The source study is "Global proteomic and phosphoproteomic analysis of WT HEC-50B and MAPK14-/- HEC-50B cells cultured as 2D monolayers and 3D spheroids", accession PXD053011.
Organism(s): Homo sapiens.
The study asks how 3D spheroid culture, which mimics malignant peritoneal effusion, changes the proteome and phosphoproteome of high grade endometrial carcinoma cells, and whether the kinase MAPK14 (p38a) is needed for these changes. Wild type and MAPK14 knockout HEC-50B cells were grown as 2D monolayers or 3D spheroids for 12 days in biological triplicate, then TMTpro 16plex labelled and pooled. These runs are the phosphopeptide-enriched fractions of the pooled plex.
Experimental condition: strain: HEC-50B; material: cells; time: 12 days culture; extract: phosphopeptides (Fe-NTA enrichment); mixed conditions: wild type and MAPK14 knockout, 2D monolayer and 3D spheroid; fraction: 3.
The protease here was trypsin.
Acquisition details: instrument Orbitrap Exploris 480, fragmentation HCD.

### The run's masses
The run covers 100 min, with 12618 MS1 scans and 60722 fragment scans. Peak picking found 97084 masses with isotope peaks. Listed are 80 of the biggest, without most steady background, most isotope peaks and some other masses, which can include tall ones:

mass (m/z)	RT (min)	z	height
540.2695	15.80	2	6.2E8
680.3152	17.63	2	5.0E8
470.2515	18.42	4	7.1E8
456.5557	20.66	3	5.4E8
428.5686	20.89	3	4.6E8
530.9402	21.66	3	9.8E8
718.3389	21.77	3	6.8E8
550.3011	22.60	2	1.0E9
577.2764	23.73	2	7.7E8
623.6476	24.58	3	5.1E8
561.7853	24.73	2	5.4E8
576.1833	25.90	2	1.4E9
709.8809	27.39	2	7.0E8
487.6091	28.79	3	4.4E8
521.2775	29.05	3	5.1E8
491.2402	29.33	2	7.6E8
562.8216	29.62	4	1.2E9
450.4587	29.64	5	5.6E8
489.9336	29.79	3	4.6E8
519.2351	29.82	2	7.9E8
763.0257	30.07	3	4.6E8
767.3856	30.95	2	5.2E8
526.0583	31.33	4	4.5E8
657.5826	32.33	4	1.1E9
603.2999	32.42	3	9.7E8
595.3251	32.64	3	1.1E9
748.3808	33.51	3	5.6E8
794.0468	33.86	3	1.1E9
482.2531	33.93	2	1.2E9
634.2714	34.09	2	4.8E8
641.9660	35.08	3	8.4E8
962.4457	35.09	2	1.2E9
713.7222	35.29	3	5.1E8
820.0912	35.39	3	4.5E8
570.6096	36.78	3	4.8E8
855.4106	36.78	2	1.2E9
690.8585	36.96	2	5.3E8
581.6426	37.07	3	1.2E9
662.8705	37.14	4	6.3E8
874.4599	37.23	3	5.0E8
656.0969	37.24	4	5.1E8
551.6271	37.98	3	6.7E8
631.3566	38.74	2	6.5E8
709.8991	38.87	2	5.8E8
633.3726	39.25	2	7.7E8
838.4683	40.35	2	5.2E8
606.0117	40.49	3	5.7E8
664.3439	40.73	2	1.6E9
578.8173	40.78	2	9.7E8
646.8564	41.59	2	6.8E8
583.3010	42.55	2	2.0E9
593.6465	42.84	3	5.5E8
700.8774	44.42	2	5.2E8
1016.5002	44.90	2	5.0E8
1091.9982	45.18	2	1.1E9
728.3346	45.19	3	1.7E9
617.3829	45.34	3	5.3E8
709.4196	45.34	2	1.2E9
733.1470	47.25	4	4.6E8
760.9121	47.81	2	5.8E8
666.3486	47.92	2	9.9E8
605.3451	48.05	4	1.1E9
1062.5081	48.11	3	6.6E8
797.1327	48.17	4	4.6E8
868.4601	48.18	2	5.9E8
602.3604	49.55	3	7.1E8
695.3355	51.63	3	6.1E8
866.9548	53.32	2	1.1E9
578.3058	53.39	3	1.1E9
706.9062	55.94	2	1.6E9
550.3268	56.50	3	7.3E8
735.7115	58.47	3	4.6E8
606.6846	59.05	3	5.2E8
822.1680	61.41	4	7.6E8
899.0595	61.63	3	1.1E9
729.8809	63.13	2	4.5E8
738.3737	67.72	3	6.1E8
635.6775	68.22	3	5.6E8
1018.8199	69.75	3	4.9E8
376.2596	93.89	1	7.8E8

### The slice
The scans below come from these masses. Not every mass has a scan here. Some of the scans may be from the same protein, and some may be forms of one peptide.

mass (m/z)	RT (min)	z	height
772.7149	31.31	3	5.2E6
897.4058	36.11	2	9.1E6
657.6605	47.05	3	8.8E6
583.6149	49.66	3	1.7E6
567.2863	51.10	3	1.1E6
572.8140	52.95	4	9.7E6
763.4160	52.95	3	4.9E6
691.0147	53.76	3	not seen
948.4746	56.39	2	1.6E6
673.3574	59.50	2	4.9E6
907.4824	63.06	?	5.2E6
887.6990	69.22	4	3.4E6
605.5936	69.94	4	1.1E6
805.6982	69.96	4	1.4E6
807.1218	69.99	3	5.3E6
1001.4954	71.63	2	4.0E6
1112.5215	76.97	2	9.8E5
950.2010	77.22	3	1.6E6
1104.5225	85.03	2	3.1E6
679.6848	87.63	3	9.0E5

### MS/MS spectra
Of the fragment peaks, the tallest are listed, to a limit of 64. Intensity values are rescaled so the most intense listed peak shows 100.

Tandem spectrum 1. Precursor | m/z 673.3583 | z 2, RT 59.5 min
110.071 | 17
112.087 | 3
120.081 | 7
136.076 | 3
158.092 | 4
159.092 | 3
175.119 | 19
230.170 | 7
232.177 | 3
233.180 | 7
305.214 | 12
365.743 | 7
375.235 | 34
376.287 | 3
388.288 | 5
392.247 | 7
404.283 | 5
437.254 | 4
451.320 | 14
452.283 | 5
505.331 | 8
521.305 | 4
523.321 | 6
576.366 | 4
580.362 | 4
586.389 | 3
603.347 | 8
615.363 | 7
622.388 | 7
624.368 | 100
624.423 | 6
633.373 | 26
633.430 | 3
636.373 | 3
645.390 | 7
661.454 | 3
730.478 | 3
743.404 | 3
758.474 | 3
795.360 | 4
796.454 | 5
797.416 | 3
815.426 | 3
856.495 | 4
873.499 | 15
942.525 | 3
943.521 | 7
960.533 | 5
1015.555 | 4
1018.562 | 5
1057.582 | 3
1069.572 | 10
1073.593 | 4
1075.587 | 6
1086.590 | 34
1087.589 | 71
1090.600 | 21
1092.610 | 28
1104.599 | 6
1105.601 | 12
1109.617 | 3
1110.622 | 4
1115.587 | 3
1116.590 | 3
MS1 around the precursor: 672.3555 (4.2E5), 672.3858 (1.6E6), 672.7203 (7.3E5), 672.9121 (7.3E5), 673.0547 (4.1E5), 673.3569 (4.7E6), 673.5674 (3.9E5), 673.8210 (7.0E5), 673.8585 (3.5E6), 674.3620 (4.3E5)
Peak assignments: 175.119 is y1 | 375.235 is y3 | 603.347 is y5 | 392.247 is b1 | 505.331 is b2 | 576.366 is b3 | 158.092 is y1-NH3 | 743.404 is y7-H3PO4 | 856.495 is y8-H3PO4 | 645.390 is b4-H3PO4 | 758.474 is b5-H3PO4 | 873.499 is b6-H3PO4 | 960.533 is b7-H3PO4 | 624.368 is precursor-H3PO4^2 | 112.087 is R-NH3 immonium | 305.214 is cleaved tag
Top hit: (tmtpro)-SLAS(ph)LDSLR (very strong, 99%)
From: Catenin delta-1 (CTNND1, O60716)

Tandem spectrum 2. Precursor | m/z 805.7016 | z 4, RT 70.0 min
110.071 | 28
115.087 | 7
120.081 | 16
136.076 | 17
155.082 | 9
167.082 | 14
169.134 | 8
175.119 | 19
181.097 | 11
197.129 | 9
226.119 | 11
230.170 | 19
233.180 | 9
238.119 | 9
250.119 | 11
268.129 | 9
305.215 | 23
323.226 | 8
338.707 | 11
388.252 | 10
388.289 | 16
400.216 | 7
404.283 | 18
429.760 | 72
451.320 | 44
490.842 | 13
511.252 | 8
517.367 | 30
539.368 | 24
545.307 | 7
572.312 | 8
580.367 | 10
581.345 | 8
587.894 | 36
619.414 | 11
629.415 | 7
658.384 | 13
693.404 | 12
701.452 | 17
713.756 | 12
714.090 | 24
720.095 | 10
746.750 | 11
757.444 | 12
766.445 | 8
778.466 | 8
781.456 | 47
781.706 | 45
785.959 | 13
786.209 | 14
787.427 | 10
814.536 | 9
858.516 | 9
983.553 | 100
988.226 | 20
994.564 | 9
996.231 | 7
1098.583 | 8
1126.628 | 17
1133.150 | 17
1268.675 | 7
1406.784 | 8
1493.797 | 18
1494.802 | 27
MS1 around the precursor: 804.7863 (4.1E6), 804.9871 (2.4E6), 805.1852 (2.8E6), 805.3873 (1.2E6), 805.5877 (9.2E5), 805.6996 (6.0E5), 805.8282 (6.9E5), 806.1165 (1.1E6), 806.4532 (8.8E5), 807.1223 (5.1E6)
Peak assignments: 175.119 is y1 | 545.307 is y4 | 658.384 is y5 | 787.427 is y6 | 983.553 is y8 | 1098.583 is y9 | 1268.675 is y11 | 1493.797 is y13 | 338.707 is b3^2 | 858.516 is b5-H3PO4 | 429.760 is b5-H3PO4^2 | 511.252 is PQGLD internal | 305.215 is cleaved tag | 1494.802 is y13 M+1
Top hit: (tmtpro)-QSRIS(ph)PIQK(tmtpro)PQGLDPVEILQER (strong, 85%); alternatively anything else (very weak, 15%)
From: SWI/SNF-related matrix-associated actin-dependent regulator of chromatin subfamily A member 2 (SMARCA2, P51531)

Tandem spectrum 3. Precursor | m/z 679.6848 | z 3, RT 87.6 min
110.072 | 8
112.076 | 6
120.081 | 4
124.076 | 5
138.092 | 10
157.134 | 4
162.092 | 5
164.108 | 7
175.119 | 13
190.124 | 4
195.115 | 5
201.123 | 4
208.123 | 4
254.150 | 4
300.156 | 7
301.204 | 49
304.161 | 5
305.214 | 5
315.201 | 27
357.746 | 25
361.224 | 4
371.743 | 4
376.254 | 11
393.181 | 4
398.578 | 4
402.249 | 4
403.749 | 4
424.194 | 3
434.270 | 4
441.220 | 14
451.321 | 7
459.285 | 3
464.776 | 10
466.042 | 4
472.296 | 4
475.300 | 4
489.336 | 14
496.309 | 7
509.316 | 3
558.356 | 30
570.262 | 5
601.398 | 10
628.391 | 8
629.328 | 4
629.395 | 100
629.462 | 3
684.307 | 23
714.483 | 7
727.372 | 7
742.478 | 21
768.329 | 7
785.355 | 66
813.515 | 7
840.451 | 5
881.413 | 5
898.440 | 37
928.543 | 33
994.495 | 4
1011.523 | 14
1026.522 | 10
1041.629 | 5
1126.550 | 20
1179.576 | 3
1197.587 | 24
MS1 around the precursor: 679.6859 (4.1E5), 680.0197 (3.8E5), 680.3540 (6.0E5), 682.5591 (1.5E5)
Peak assignments: 175.119 is y1 | 304.161 is y2 | 441.220 is y3 | 570.262 is y4 | 684.307 is y5 | 785.355 is y6 | 393.181 is y6^2 | 898.440 is y7 | 1011.523 is y8 | 1126.550 is y9 | 1197.587 is y10 | 376.254 is b1 | 489.336 is b2 | 727.372 is b4 | 840.451 is b5 | 1026.522 is b7 | 424.194 is y3-NH3 | 768.329 is y6-NH3 | 881.413 is y7-NH3 | 994.495 is y8-NH3 | 1179.576 is y10-H2O | 558.356 is b3-H3PO4 | 629.395 is b4-H3PO4 | 742.478 is b5-H3PO4 | 813.515 is b6-H3PO4 | 928.543 is b7-H3PO4 | 1041.629 is b8-H3PO4 | 300.156 is IAD internal | 110.072 is H immonium | 305.214 is cleaved tag
Top hit: (tmtpro)-ALS(ph)AIADLLTNEHER (very strong, 99%)
From: Catenin delta-1 (CTNND1, O60716)

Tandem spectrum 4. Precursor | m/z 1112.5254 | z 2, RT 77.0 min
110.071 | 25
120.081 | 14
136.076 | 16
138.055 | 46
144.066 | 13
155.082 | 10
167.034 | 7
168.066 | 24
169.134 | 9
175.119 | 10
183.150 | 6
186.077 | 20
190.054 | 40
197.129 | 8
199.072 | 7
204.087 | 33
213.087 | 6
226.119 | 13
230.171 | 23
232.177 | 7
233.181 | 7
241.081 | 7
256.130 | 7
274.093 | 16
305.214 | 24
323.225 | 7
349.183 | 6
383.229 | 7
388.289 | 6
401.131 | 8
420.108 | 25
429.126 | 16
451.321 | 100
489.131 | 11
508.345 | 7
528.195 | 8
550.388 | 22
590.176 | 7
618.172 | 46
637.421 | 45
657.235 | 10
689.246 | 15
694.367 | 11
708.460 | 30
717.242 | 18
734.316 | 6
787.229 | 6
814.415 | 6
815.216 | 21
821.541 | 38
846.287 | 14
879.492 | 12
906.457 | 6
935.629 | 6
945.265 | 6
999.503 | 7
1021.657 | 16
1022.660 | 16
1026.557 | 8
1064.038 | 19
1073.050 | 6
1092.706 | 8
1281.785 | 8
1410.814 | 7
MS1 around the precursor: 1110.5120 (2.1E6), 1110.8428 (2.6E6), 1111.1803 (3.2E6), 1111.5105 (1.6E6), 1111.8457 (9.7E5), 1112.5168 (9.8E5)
Peak assignments: 451.321 is y1 | 550.388 is y2 | 637.421 is y3 | 708.460 is y4 | 821.541 is y5 | 1021.657 is y7 | 1092.706 is y8 | 190.054 is b1 | 420.108 is b3 | 815.216 is b6 | 241.081 is b2-CH4SO | 489.131 is b4-H3PO4 | 618.172 is b5-H3PO4 | 717.242 is b6-H3PO4 | 846.287 is b7-H3PO4 | 305.214 is cleaved tag | 1022.660 is y7 M+1
Top hit: (ac)-M(ox)DDS(ph)EVESTASILASVK(tmtpro) (strong, 90%)
From: Catenin delta-1 (CTNND1, O60716)

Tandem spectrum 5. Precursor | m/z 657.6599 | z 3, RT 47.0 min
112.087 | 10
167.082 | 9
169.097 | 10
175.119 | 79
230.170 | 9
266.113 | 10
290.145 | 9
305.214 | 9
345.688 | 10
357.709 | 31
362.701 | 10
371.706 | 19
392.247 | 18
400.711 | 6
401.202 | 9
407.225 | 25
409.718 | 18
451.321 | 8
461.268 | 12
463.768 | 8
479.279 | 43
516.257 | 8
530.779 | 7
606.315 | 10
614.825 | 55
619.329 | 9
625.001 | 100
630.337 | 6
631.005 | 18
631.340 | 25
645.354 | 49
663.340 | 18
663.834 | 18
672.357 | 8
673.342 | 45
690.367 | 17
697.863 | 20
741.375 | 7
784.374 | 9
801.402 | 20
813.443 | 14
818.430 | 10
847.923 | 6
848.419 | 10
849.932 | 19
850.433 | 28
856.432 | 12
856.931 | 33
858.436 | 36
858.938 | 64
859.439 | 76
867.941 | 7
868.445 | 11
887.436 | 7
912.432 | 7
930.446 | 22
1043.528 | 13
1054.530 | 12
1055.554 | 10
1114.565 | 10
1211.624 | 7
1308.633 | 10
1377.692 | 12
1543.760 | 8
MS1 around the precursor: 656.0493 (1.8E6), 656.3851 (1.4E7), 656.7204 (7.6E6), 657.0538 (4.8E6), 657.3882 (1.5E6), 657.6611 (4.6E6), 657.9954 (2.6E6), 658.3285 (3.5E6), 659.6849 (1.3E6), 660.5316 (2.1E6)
Peak assignments: 175.119 is y1 | 290.145 is y2 | 690.367 is y5 | 345.688 is y5^2 | 818.430 is y6 | 409.718 is y6^2 | 530.779 is y8^2 | 614.825 is y10^2 | 392.247 is b1 | 479.279 is b2 | 672.357 is y5-H2O | 673.342 is y5-NH3 | 801.402 is y6-NH3 | 400.711 is y6-H2O^2 | 401.202 is y6-NH3^2 | 930.446 is y7-NH3 | 1043.528 is y8-NH3 | 1114.565 is y9-NH3 | 1211.624 is y10-NH3 | 606.315 is y10-NH3^2 | 697.863 is y12-H3PO4^2 | 741.375 is y13-H3PO4^2 | 461.268 is b2-H2O | 645.354 is b4-H3PO4 | 813.443 is b6-H3PO4 | 625.001 is precursor-H3PO4^3 | 169.097 is PA internal | 516.257 is PFRD internal | 112.087 is R-NH3 immonium | 305.214 is cleaved tag
Top hit: (tmtpro)-SSPS(ph)PALEQPFRDR (very strong, 99%)
From: Synergin gamma (SYNRG, Q9UMZ2)

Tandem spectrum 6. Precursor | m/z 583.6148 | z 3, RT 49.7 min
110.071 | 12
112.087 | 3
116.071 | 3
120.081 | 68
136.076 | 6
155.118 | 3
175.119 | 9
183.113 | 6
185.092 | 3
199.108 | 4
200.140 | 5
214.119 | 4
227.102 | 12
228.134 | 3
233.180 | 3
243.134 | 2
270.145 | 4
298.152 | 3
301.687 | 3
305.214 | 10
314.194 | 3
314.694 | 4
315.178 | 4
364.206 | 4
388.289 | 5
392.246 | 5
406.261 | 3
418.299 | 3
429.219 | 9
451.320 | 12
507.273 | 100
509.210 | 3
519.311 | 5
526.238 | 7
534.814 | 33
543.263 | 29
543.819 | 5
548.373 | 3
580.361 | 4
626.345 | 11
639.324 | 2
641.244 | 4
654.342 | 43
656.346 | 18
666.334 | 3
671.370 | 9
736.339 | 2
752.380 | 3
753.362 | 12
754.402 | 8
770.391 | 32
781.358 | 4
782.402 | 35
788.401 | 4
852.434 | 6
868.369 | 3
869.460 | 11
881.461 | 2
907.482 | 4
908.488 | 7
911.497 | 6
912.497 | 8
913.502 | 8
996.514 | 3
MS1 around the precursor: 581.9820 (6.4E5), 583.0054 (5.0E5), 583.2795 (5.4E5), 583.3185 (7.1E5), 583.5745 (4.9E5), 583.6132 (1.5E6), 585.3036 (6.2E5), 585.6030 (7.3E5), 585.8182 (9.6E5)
Peak assignments: 175.119 is y1 | 641.244 is y5 | 868.369 is y7 | 392.246 is b1 | 507.273 is b2 | 654.342 is b3 | 782.402 is b4 | 315.178 is y3-H3PO4 | 429.219 is y4-H3PO4 | 543.263 is y5-H3PO4 | 656.346 is y6-H3PO4 | 770.391 is y7-H3PO4 | 869.460 is y8-H3PO4 | 626.345 is a3 | 754.402 is a4 | 200.140 is QV-CO internal | 214.119 is VN internal | 228.134 is QV internal | 112.087 is R-NH3 immonium | 120.081 is F immonium | 305.214 is cleaved tag
Top hit: (tmtpro)-SDFQVNLNNAS(ph)R (very strong, 99%)
From: Catenin delta-1 (CTNND1, O60716)

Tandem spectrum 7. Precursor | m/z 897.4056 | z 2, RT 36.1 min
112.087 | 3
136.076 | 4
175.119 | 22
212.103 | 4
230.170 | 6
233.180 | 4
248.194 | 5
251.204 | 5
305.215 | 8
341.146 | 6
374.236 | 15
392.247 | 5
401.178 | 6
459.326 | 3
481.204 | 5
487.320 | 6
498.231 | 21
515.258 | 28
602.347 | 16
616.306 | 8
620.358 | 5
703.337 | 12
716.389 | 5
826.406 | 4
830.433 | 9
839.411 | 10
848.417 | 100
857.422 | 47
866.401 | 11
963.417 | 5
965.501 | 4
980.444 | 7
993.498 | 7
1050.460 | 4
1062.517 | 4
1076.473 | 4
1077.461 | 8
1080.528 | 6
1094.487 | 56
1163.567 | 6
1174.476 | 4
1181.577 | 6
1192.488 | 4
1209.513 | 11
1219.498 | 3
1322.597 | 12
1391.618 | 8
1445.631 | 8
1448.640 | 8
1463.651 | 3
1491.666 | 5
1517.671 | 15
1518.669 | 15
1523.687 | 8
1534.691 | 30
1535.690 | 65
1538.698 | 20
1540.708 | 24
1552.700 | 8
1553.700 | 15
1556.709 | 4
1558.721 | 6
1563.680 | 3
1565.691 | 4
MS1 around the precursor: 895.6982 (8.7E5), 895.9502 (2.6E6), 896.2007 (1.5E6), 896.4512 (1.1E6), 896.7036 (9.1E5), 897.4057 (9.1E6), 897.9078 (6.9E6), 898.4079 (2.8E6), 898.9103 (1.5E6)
Peak assignments: 175.119 is y1 | 515.258 is y4 | 616.306 is y5 | 703.337 is y6 | 866.401 is y7 | 980.444 is y8 | 1094.487 is y9 | 1209.513 is y10 | 1322.597 is y11 | 401.178 is y3-NH3 | 498.231 is y4-NH3 | 963.417 is y8-NH3 | 1076.473 is y9-H2O | 1077.461 is y9-NH3 | 1192.488 is y10-NH3 | 487.320 is b2-H3PO4 | 602.347 is b3-H3PO4 | 716.389 is b4-H3PO4 | 830.433 is b5-H3PO4 | 993.498 is b6-H3PO4 | 1080.528 is b7-H3PO4 | 1181.577 is b8-H3PO4 | 848.417 is precursor-H3PO4^2 | 212.103 is PN internal | 341.146 is PNE internal | 112.087 is R-NH3 immonium | 136.076 is Y immonium | 305.215 is cleaved tag
Top hit: (tmtpro)-S(ph)LDNNYSTPNER (very strong, 99%)
From: Catenin delta-1 (CTNND1, O60716)

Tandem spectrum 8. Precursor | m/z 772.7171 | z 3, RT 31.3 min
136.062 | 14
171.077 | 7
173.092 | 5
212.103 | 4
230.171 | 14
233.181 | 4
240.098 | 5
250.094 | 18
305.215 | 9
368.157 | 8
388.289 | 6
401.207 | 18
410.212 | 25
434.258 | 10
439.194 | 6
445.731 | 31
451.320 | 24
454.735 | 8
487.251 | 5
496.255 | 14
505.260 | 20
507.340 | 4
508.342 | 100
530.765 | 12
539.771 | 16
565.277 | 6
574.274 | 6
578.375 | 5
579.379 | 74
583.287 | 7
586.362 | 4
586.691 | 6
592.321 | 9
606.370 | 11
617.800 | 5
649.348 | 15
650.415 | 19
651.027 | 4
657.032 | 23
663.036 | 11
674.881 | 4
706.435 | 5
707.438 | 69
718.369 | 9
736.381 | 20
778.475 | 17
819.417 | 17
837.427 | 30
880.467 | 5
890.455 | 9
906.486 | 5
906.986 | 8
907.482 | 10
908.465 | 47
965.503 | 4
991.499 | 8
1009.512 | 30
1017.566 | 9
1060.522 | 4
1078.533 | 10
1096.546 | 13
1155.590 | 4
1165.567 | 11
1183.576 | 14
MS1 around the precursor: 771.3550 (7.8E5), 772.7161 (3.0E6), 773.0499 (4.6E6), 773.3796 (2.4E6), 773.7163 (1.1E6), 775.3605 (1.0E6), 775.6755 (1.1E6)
Peak assignments: 451.320 is y1 | 508.342 is y2 | 579.379 is y3 | 650.415 is y4 | 707.438 is y5 | 778.475 is y6 | 434.258 is b1 | 592.321 is b3 | 649.348 is b4 | 736.381 is b5 | 837.427 is b6 | 908.465 is b7 | 1009.512 is b8 | 1096.546 is b9 | 1183.576 is b10 | 718.369 is b5-H2O | 819.417 is b6-H2O | 890.455 is b7-H2O | 991.499 is b8-H2O | 1078.533 is b9-H2O | 1165.567 is b10-H2O | 880.467 is a7 | 1155.590 is a10 | 173.092 is TA internal | 305.215 is cleaved tag
Top hit: (tmtpro)-EGTGSTATSSSS(ph)TAGAAGK(tmtpro) (weak, 40%); alternatively (tmtpro)-EGTGSTATSSS(ph)STAGAAGK(tmtpro) (very weak, 20%); alternatively (tmtpro)-EGTGSTATSSSST(ph)AGAAGK(tmtpro) (very weak, 15%); alternatively (tmtpro)-EGTGSTATSS(ph)SSTAGAAGK(tmtpro) (very weak, 10%); alternatively anything else (very weak, 15%)
The fragments leave the site open.
From: Eukaryotic translation initiation factor 3 subunit H (EIF3H, O15372)

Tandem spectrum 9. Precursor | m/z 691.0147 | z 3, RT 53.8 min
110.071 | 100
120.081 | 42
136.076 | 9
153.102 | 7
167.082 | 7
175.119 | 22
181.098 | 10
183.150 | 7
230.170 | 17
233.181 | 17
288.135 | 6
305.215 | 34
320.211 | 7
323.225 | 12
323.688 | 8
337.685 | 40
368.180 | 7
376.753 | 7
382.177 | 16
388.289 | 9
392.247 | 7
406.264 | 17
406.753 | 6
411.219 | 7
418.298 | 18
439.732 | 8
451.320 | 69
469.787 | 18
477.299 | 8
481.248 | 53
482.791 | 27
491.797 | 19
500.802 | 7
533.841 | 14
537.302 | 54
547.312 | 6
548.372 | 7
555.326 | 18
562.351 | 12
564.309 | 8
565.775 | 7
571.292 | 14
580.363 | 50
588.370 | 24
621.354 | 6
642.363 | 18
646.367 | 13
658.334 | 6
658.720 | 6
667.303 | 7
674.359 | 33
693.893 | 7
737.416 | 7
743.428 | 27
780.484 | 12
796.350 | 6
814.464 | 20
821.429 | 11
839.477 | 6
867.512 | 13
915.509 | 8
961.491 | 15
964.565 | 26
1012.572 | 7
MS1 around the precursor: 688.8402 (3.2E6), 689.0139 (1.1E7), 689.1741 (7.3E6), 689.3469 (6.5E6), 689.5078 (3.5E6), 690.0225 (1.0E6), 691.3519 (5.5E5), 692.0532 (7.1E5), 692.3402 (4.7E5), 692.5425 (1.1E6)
Peak assignments: 451.320 is y1 | 580.363 is y2 | 743.428 is y3 | 814.464 is y4 | 915.509 is y5 | 1012.572 is y6 | 406.264 is b1 | 537.302 is b2 | 674.359 is b3 | 337.685 is b3^2 | 821.429 is b4 | 411.219 is b4^2 | 439.732 is b5^2 | 562.351 is y2-H2O | 961.491 is b6-H3PO4 | 481.248 is b6-H3PO4^2 | 646.367 is a3 | 110.071 is H immonium | 120.081 is F immonium | 136.076 is Y immonium | 305.215 is cleaved tag
Top hit: (tmtpro)-TMHFGT(ph)PTAYEK(tmtpro) (very strong, 99%)
From: Xaa-Pro aminopeptidase 1 (XPNPEP1, Q9NQW7)

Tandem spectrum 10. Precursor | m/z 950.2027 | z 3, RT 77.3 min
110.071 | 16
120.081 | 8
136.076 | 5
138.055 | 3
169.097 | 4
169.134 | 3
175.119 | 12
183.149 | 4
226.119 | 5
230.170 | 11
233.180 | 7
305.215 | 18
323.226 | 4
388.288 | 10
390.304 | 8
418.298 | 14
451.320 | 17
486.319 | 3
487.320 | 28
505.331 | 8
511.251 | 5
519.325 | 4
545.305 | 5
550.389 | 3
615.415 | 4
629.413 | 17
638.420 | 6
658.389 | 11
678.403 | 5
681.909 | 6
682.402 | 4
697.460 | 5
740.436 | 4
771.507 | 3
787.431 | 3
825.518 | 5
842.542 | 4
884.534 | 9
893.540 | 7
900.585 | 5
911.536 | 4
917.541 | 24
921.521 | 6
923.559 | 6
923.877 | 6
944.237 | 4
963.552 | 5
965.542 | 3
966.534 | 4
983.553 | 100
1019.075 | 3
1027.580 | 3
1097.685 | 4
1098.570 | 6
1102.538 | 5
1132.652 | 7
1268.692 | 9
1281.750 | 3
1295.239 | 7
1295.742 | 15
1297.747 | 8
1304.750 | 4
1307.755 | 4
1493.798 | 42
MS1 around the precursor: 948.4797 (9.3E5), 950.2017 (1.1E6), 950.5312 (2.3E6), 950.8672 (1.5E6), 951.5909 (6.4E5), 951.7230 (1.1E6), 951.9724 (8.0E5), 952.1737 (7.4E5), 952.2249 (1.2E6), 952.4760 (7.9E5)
Compared with scan 2, this peptide measures about 371.19 Da lighter. Shared peaks include that scan's y1, y4, y5, y6, y8, y9, y11 and y13.
Peak assignments: 175.119 is y1 | 545.305 is y4 | 658.389 is y5 | 787.431 is y6 | 983.553 is y8 | 1098.570 is y9 | 1268.692 is y11 | 1493.798 is y13 | 963.552 is y14^2 | 1027.580 is y15^2 | 1132.652 is y17^2 | 418.298 is b1 | 678.403 is b6^2 | 965.542 is y8-H2O | 966.534 is y8-NH3 | 1019.075 is y15-NH3^2 | 487.320 is b2-H3PO4 | 697.460 is b4-H3PO4 | 825.518 is b5-H3PO4 | 629.413 is b6-H3PO4^2 | 884.534 is b11-H3PO4^2 | 390.304 is a1 | 917.541 is precursor-H3PO4^3 | 226.119 is PQ internal | 511.251 is PQGLD internal | 771.507 is PIQK(tmtpro) internal | 305.215 is cleaved tag
Top hit: (tmtpro)-IS(ph)PIQK(tmtpro)PQGLDPVEILQER (very strong, 99%)
From: SWI/SNF-related matrix-associated actin-dependent regulator of chromatin subfamily A member 2 (SMARCA2, P51531)

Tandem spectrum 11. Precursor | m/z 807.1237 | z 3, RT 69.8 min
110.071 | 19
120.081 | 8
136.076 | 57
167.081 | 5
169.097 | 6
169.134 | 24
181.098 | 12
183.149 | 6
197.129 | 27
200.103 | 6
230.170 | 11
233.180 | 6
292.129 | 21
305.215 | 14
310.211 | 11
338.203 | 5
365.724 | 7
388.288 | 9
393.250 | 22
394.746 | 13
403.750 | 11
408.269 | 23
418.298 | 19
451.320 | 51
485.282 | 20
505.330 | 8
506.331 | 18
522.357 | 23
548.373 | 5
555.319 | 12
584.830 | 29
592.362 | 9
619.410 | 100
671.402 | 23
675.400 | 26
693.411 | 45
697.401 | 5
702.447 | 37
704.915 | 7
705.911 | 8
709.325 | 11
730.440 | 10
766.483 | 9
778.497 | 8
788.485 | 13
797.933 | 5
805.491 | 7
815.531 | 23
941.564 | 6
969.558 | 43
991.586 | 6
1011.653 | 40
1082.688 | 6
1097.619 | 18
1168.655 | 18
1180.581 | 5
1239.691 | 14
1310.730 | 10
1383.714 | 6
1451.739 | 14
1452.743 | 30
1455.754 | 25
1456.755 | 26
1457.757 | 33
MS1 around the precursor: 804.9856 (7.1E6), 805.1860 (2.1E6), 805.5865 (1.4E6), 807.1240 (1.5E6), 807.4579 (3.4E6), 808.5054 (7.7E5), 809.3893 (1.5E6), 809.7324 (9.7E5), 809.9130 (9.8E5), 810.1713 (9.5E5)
Peak assignments: 451.320 is y1 | 522.357 is y2 | 619.410 is y3 | 310.211 is y3^2 | 555.319 is y7^2 | 418.298 is b1 | 505.330 is b2 | 592.362 is b3 | 693.411 is b4 | 969.558 is b6 | 1097.619 is b7 | 1168.655 is b8 | 1239.691 is b9 | 1310.730 is b10 | 702.447 is y4-H3PO4 | 815.531 is y5-H3PO4 | 408.269 is y5-H3PO4^2 | 1011.653 is y7-H3PO4 | 506.331 is y7-H3PO4^2 | 1082.688 is y8-H3PO4 | 675.400 is b4-H2O | 788.485 is b5-H2O | 941.564 is a6 | 169.097 is AP internal | 169.134 is PV-CO internal | 197.129 is PV internal | 200.103 is QA internal | 292.129 is YQ internal | 136.076 is Y immonium | 305.215 is cleaved tag
Top hit: (tmtpro)-ISSTLYQAAAPVLT(ph)PAK(tmtpro) (very strong, 99%)
From: Dolichyl-diphosphooligosaccharide--protein glycosyltransferase subunit KCP2 (KRTCAP2, Q8N6L1)

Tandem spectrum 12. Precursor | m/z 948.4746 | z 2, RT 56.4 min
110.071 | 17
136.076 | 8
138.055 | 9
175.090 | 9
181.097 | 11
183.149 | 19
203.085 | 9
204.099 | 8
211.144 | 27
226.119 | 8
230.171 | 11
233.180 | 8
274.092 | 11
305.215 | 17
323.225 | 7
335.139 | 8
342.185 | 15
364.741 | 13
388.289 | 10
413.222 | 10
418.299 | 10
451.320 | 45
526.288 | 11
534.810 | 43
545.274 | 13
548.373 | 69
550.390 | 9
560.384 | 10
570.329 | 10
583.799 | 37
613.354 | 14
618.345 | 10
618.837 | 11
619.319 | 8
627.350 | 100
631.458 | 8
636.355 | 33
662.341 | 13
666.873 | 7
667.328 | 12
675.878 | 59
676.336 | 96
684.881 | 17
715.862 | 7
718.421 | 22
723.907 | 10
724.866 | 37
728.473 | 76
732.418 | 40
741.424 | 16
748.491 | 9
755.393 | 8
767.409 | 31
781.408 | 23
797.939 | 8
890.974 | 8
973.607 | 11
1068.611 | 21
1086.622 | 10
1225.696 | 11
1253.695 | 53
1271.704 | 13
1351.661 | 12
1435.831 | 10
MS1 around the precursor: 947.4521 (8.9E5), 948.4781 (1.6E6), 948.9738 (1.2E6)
Peak assignments: 204.099 is y2 | 335.139 is y3 | 545.274 is y5 | 560.384 is b2 | 583.799 is b7^2 | 619.319 is b8^2 | 1351.661 is b9 | 676.336 is b9^2 | 724.866 is b10^2 | 781.408 is b11^2 | 728.473 is b4-H3PO4 | 1068.611 is b7-H3PO4 | 534.810 is b7-H3PO4^2 | 570.329 is b8-H3PO4^2 | 1253.695 is b9-H3PO4 | 627.350 is b9-H3PO4^2 | 667.328 is b9-H2O^2 | 675.878 is b10-H3PO4^2 | 715.862 is b10-H2O^2 | 732.418 is b11-H3PO4^2 | 797.939 is b12-H3PO4^2 | 631.458 is a3 | 175.090 is MA-CO internal | 183.149 is PL-CO internal | 203.085 is MA internal | 211.144 is PL internal | 226.119 is PQ internal | 342.185 is PLM internal | 413.222 is PLMA internal | 305.215 is cleaved tag
Top hit: (tmtpro)-VRVS(ph)PQDANPLMAN (very strong, 99%)
From: Catenin delta-1 (CTNND1, O60716)

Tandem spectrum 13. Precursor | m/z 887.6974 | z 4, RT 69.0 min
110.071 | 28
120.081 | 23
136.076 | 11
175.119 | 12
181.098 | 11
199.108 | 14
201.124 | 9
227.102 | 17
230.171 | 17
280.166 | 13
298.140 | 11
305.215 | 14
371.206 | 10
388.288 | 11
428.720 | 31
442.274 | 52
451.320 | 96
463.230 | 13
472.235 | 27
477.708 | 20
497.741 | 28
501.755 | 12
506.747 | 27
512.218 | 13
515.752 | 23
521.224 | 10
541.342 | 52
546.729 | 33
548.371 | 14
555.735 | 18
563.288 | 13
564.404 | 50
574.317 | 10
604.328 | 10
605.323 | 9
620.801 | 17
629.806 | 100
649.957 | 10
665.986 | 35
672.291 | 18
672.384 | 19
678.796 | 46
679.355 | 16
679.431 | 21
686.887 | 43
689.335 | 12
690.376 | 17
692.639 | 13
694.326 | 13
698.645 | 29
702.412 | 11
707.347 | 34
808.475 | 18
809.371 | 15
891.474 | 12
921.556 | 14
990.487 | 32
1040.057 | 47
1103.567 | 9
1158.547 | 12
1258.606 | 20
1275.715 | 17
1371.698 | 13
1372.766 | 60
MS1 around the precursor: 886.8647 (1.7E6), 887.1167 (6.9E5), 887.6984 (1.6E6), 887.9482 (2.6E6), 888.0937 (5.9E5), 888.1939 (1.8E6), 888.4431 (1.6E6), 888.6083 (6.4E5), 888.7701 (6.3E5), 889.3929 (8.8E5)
Peak assignments: 451.320 is y1 | 564.404 is y2 | 679.431 is y3 | 808.475 is y4 | 921.556 is y5 | 1275.715 is y9 | 1372.766 is y10 | 686.887 is y10^2 | 891.474 is y14^2 | 1040.057 is y17^2 | 442.274 is b1 | 541.342 is b2 | 672.384 is b3 | 477.708 is b5^2 | 521.224 is b6^2 | 678.796 is b9^2 | 371.206 is b4-H3PO4^2 | 428.720 is b5-H3PO4^2 | 472.235 is b6-H3PO4^2 | 512.218 is b6-H2O^2 | 515.752 is b7-H3PO4^2 | 555.735 is b7-H2O^2 | 1258.606 is b9-H3PO4 | 629.806 is b9-H3PO4^2 | 1371.698 is b10-H3PO4 | 181.098 is PT-H2O internal | 199.108 is PT internal | 201.124 is SL internal | 110.071 is H immonium | 305.215 is cleaved tag
Top hit: (tmtpro)-HVMS(ph)DSSLDLPTVSGQHPPAADIEDLK(tmtpro) (very strong, 99%)
From: Synergin gamma (SYNRG, Q9UMZ2)

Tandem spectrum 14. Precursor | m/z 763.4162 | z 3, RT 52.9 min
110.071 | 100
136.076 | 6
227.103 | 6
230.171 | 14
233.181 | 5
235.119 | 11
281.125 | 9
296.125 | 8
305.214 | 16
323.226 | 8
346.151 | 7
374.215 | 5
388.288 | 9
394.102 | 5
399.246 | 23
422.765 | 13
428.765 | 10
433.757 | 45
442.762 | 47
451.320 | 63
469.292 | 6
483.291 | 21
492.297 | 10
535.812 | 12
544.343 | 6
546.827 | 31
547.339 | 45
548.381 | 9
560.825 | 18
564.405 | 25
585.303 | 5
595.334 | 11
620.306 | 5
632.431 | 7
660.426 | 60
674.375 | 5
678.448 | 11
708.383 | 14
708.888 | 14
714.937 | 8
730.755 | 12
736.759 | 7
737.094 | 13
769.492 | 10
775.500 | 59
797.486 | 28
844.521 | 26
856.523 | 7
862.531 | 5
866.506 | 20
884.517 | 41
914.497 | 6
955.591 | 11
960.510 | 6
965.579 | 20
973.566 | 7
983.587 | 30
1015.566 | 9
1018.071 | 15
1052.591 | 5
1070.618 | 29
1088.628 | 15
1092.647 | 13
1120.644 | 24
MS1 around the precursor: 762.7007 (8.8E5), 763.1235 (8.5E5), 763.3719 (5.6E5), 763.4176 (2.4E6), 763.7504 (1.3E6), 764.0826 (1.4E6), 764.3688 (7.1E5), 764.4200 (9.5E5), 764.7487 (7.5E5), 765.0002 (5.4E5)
Peak assignments: 451.320 is y1 | 564.405 is y2 | 678.448 is y3 | 775.500 is y4 | 547.339 is b2 | 660.426 is b3 | 797.486 is b4 | 399.246 is b4^2 | 884.517 is b5 | 442.762 is b5^2 | 983.587 is b6 | 492.297 is b6^2 | 1120.644 is b7 | 560.825 is b7^2 | 844.521 is y5-H3PO4 | 422.765 is y5-H3PO4^2 | 973.566 is y6-H3PO4 | 1070.618 is y7-H3PO4 | 535.812 is y7-H3PO4^2 | 866.506 is b5-H2O | 433.757 is b5-H2O^2 | 965.579 is b6-H2O | 483.291 is b6-H2O^2 | 708.383 is b10-H3PO4^2 | 632.431 is a3 | 769.492 is a4 | 856.523 is a5 | 955.591 is a6 | 1092.647 is a7 | 730.755 is precursor-H3PO4^3 | 227.103 is PE internal | 235.119 is HP internal | 394.102 is PES(ph) internal | 110.071 is H immonium | 305.214 is cleaved tag | 708.888 is b10-H3PO4^2 M+1
Top hit: (tmtpro)-ELLHSVHPES(ph)PNLK(tmtpro) (very strong, 99%)
From: Phosphatidylinositol-3,5-bisphosphate 3-phosphatase MTMR6 (MTMR6, Q9Y217)

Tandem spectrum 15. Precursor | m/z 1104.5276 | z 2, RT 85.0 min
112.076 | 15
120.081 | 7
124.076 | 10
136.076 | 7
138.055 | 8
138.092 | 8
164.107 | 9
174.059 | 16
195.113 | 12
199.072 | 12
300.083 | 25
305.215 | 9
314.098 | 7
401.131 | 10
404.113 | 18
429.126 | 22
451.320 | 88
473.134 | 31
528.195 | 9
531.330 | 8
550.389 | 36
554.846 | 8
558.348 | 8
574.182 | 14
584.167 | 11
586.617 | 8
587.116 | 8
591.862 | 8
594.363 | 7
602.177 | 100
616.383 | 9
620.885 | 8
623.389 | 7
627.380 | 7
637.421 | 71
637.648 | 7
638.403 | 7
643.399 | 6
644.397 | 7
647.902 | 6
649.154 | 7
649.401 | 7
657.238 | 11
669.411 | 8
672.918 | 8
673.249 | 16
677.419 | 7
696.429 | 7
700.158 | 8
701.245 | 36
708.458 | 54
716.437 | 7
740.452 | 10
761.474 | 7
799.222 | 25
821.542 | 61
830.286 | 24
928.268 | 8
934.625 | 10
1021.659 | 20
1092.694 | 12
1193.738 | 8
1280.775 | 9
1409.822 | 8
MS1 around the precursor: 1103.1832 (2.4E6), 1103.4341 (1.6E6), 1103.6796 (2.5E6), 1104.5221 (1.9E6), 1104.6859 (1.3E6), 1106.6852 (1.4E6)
Relative to scan 4, the neutral mass is about 16.00 Da lighter. The peaks in common include scan 4's y1, y2, y3, y4, y5, y7 and y8. Shifted by that mass: that scan's b1 to 174.059, b3 to 404.113, b6 to 799.222.
Peak assignments: 451.320 is y1 | 550.389 is y2 | 637.421 is y3 | 708.458 is y4 | 821.542 is y5 | 934.625 is y6 | 1021.659 is y7 | 1092.694 is y8 | 1193.738 is y9 | 1280.775 is y10 | 1409.822 is y11 | 174.059 is b1 | 404.113 is b3 | 700.158 is b5 | 799.222 is b6 | 928.268 is b7 | 473.134 is b4-H3PO4 | 602.177 is b5-H3PO4 | 701.245 is b6-H3PO4 | 830.286 is b7-H3PO4 | 305.215 is cleaved tag
Top hit: (ac)-MDDS(ph)EVESTASILASVK(tmtpro) (strong, 90%)
From: Catenin delta-1 (CTNND1, O60716)

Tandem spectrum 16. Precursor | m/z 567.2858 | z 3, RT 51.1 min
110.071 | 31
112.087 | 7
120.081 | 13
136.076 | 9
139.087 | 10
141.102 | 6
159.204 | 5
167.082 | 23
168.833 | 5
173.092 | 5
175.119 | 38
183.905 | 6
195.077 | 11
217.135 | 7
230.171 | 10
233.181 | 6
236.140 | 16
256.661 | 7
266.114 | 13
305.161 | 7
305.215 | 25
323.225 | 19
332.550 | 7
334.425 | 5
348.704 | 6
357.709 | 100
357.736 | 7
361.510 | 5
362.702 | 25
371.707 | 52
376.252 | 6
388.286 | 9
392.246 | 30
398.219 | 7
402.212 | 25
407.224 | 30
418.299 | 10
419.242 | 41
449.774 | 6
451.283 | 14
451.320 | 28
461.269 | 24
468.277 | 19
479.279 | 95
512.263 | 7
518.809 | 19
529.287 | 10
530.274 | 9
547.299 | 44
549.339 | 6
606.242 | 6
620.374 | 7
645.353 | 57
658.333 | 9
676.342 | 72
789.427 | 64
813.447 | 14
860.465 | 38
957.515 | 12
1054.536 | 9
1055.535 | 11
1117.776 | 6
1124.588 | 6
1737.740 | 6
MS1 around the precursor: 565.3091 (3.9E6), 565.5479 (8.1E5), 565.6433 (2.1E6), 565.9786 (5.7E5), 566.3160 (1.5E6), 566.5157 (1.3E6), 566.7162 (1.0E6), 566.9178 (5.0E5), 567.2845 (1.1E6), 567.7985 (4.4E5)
Against scan 5, this peptide measures about 271.12 Da lighter. Shared peaks include scan 5's b1, b2 and y1. Shifted by that mass: scan 5's y5 to 419.242 (y3 here), y6 to 547.299 (y4 here).
Peak assignments: 175.119 is y1 | 419.242 is y3 | 547.299 is y4 | 676.342 is y5 | 789.427 is y6 | 860.465 is y7 | 957.515 is y8 | 392.246 is b1 | 479.279 is b2 | 305.161 is y2-NH3 | 402.212 is y3-NH3 | 529.287 is y4-H2O | 530.274 is y4-NH3 | 658.333 is y5-H2O | 461.269 is b2-H2O | 645.353 is b4-H3PO4 | 813.447 is b6-H3PO4 | 451.283 is a2 | 112.087 is R-NH3 immonium | 120.081 is F immonium | 305.215 is cleaved tag
Top hit: (tmtpro)-SSPS(ph)PALEQPFR (very strong, 98%)
From: Synergin gamma (SYNRG, Q9UMZ2)

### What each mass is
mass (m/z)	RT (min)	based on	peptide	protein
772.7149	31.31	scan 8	(tmtpro)-EGTGSTATSSSS(ph)TAGAAGK(tmtpro) (site uncertain)	EIF3H
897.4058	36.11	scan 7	(tmtpro)-S(ph)LDNNYSTPNER	CTNND1
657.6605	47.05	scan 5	(tmtpro)-SSPS(ph)PALEQPFRDR	SYNRG
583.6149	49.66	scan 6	(tmtpro)-SDFQVNLNNAS(ph)R	CTNND1
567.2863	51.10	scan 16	(tmtpro)-SSPS(ph)PALEQPFR	SYNRG
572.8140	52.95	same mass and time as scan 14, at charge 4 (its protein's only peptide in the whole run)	(tmtpro)-ELLHSVHPES(ph)PNLK(tmtpro)	MTMR6 (rests on one peptide)
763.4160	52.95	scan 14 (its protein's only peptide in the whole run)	(tmtpro)-ELLHSVHPES(ph)PNLK(tmtpro)	MTMR6 (rests on one peptide)
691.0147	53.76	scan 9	(tmtpro)-TMHFGT(ph)PTAYEK(tmtpro)	XPNPEP1
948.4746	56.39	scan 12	(tmtpro)-VRVS(ph)PQDANPLMAN	CTNND1
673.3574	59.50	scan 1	(tmtpro)-SLAS(ph)LDSLR	CTNND1
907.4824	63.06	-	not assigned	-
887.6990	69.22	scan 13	(tmtpro)-HVMS(ph)DSSLDLPTVSGQHPPAADIEDLK(tmtpro)	SYNRG
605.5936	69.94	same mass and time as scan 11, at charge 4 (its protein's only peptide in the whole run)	(tmtpro)-ISSTLYQAAAPVLT(ph)PAK(tmtpro)	KRTCAP2 (rests on one peptide)
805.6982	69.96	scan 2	(tmtpro)-QSRIS(ph)PIQK(tmtpro)PQGLDPVEILQER	SMARCA2
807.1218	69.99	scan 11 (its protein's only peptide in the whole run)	(tmtpro)-ISSTLYQAAAPVLT(ph)PAK(tmtpro)	KRTCAP2 (rests on one peptide)
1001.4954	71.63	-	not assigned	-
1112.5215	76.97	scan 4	(ac)-M(ox)DDS(ph)EVESTASILASVK(tmtpro)	CTNND1
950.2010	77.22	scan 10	(tmtpro)-IS(ph)PIQK(tmtpro)PQGLDPVEILQER	SMARCA2
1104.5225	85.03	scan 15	(ac)-MDDS(ph)EVESTASILASVK(tmtpro)	CTNND1
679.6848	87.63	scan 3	(tmtpro)-ALS(ph)AIADLLTNEHER	CTNND1

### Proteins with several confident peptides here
- Scans 1, 3, 4, 6, 7, 12 and 15: 6 peptides of Catenin delta-1 (CTNND1, O60716). These scans cover residues 1-17, 44-57, 346-354, 711-725, 847-858 and 899-910 of its 968 residues.
- Scans 2 and 10: 2 peptides of SWI/SNF-related matrix-associated actin-dependent regulator of chromatin subfamily A member 2 (SMARCA2, P51531). These scans cover residues 325-346 of its 1590 residues.
- Scans 5, 13 and 16: 3 peptides of Synergin gamma (SYNRG, Q9UMZ2). These scans cover residues 849-875 and 1084-1097 of its 1314 residues.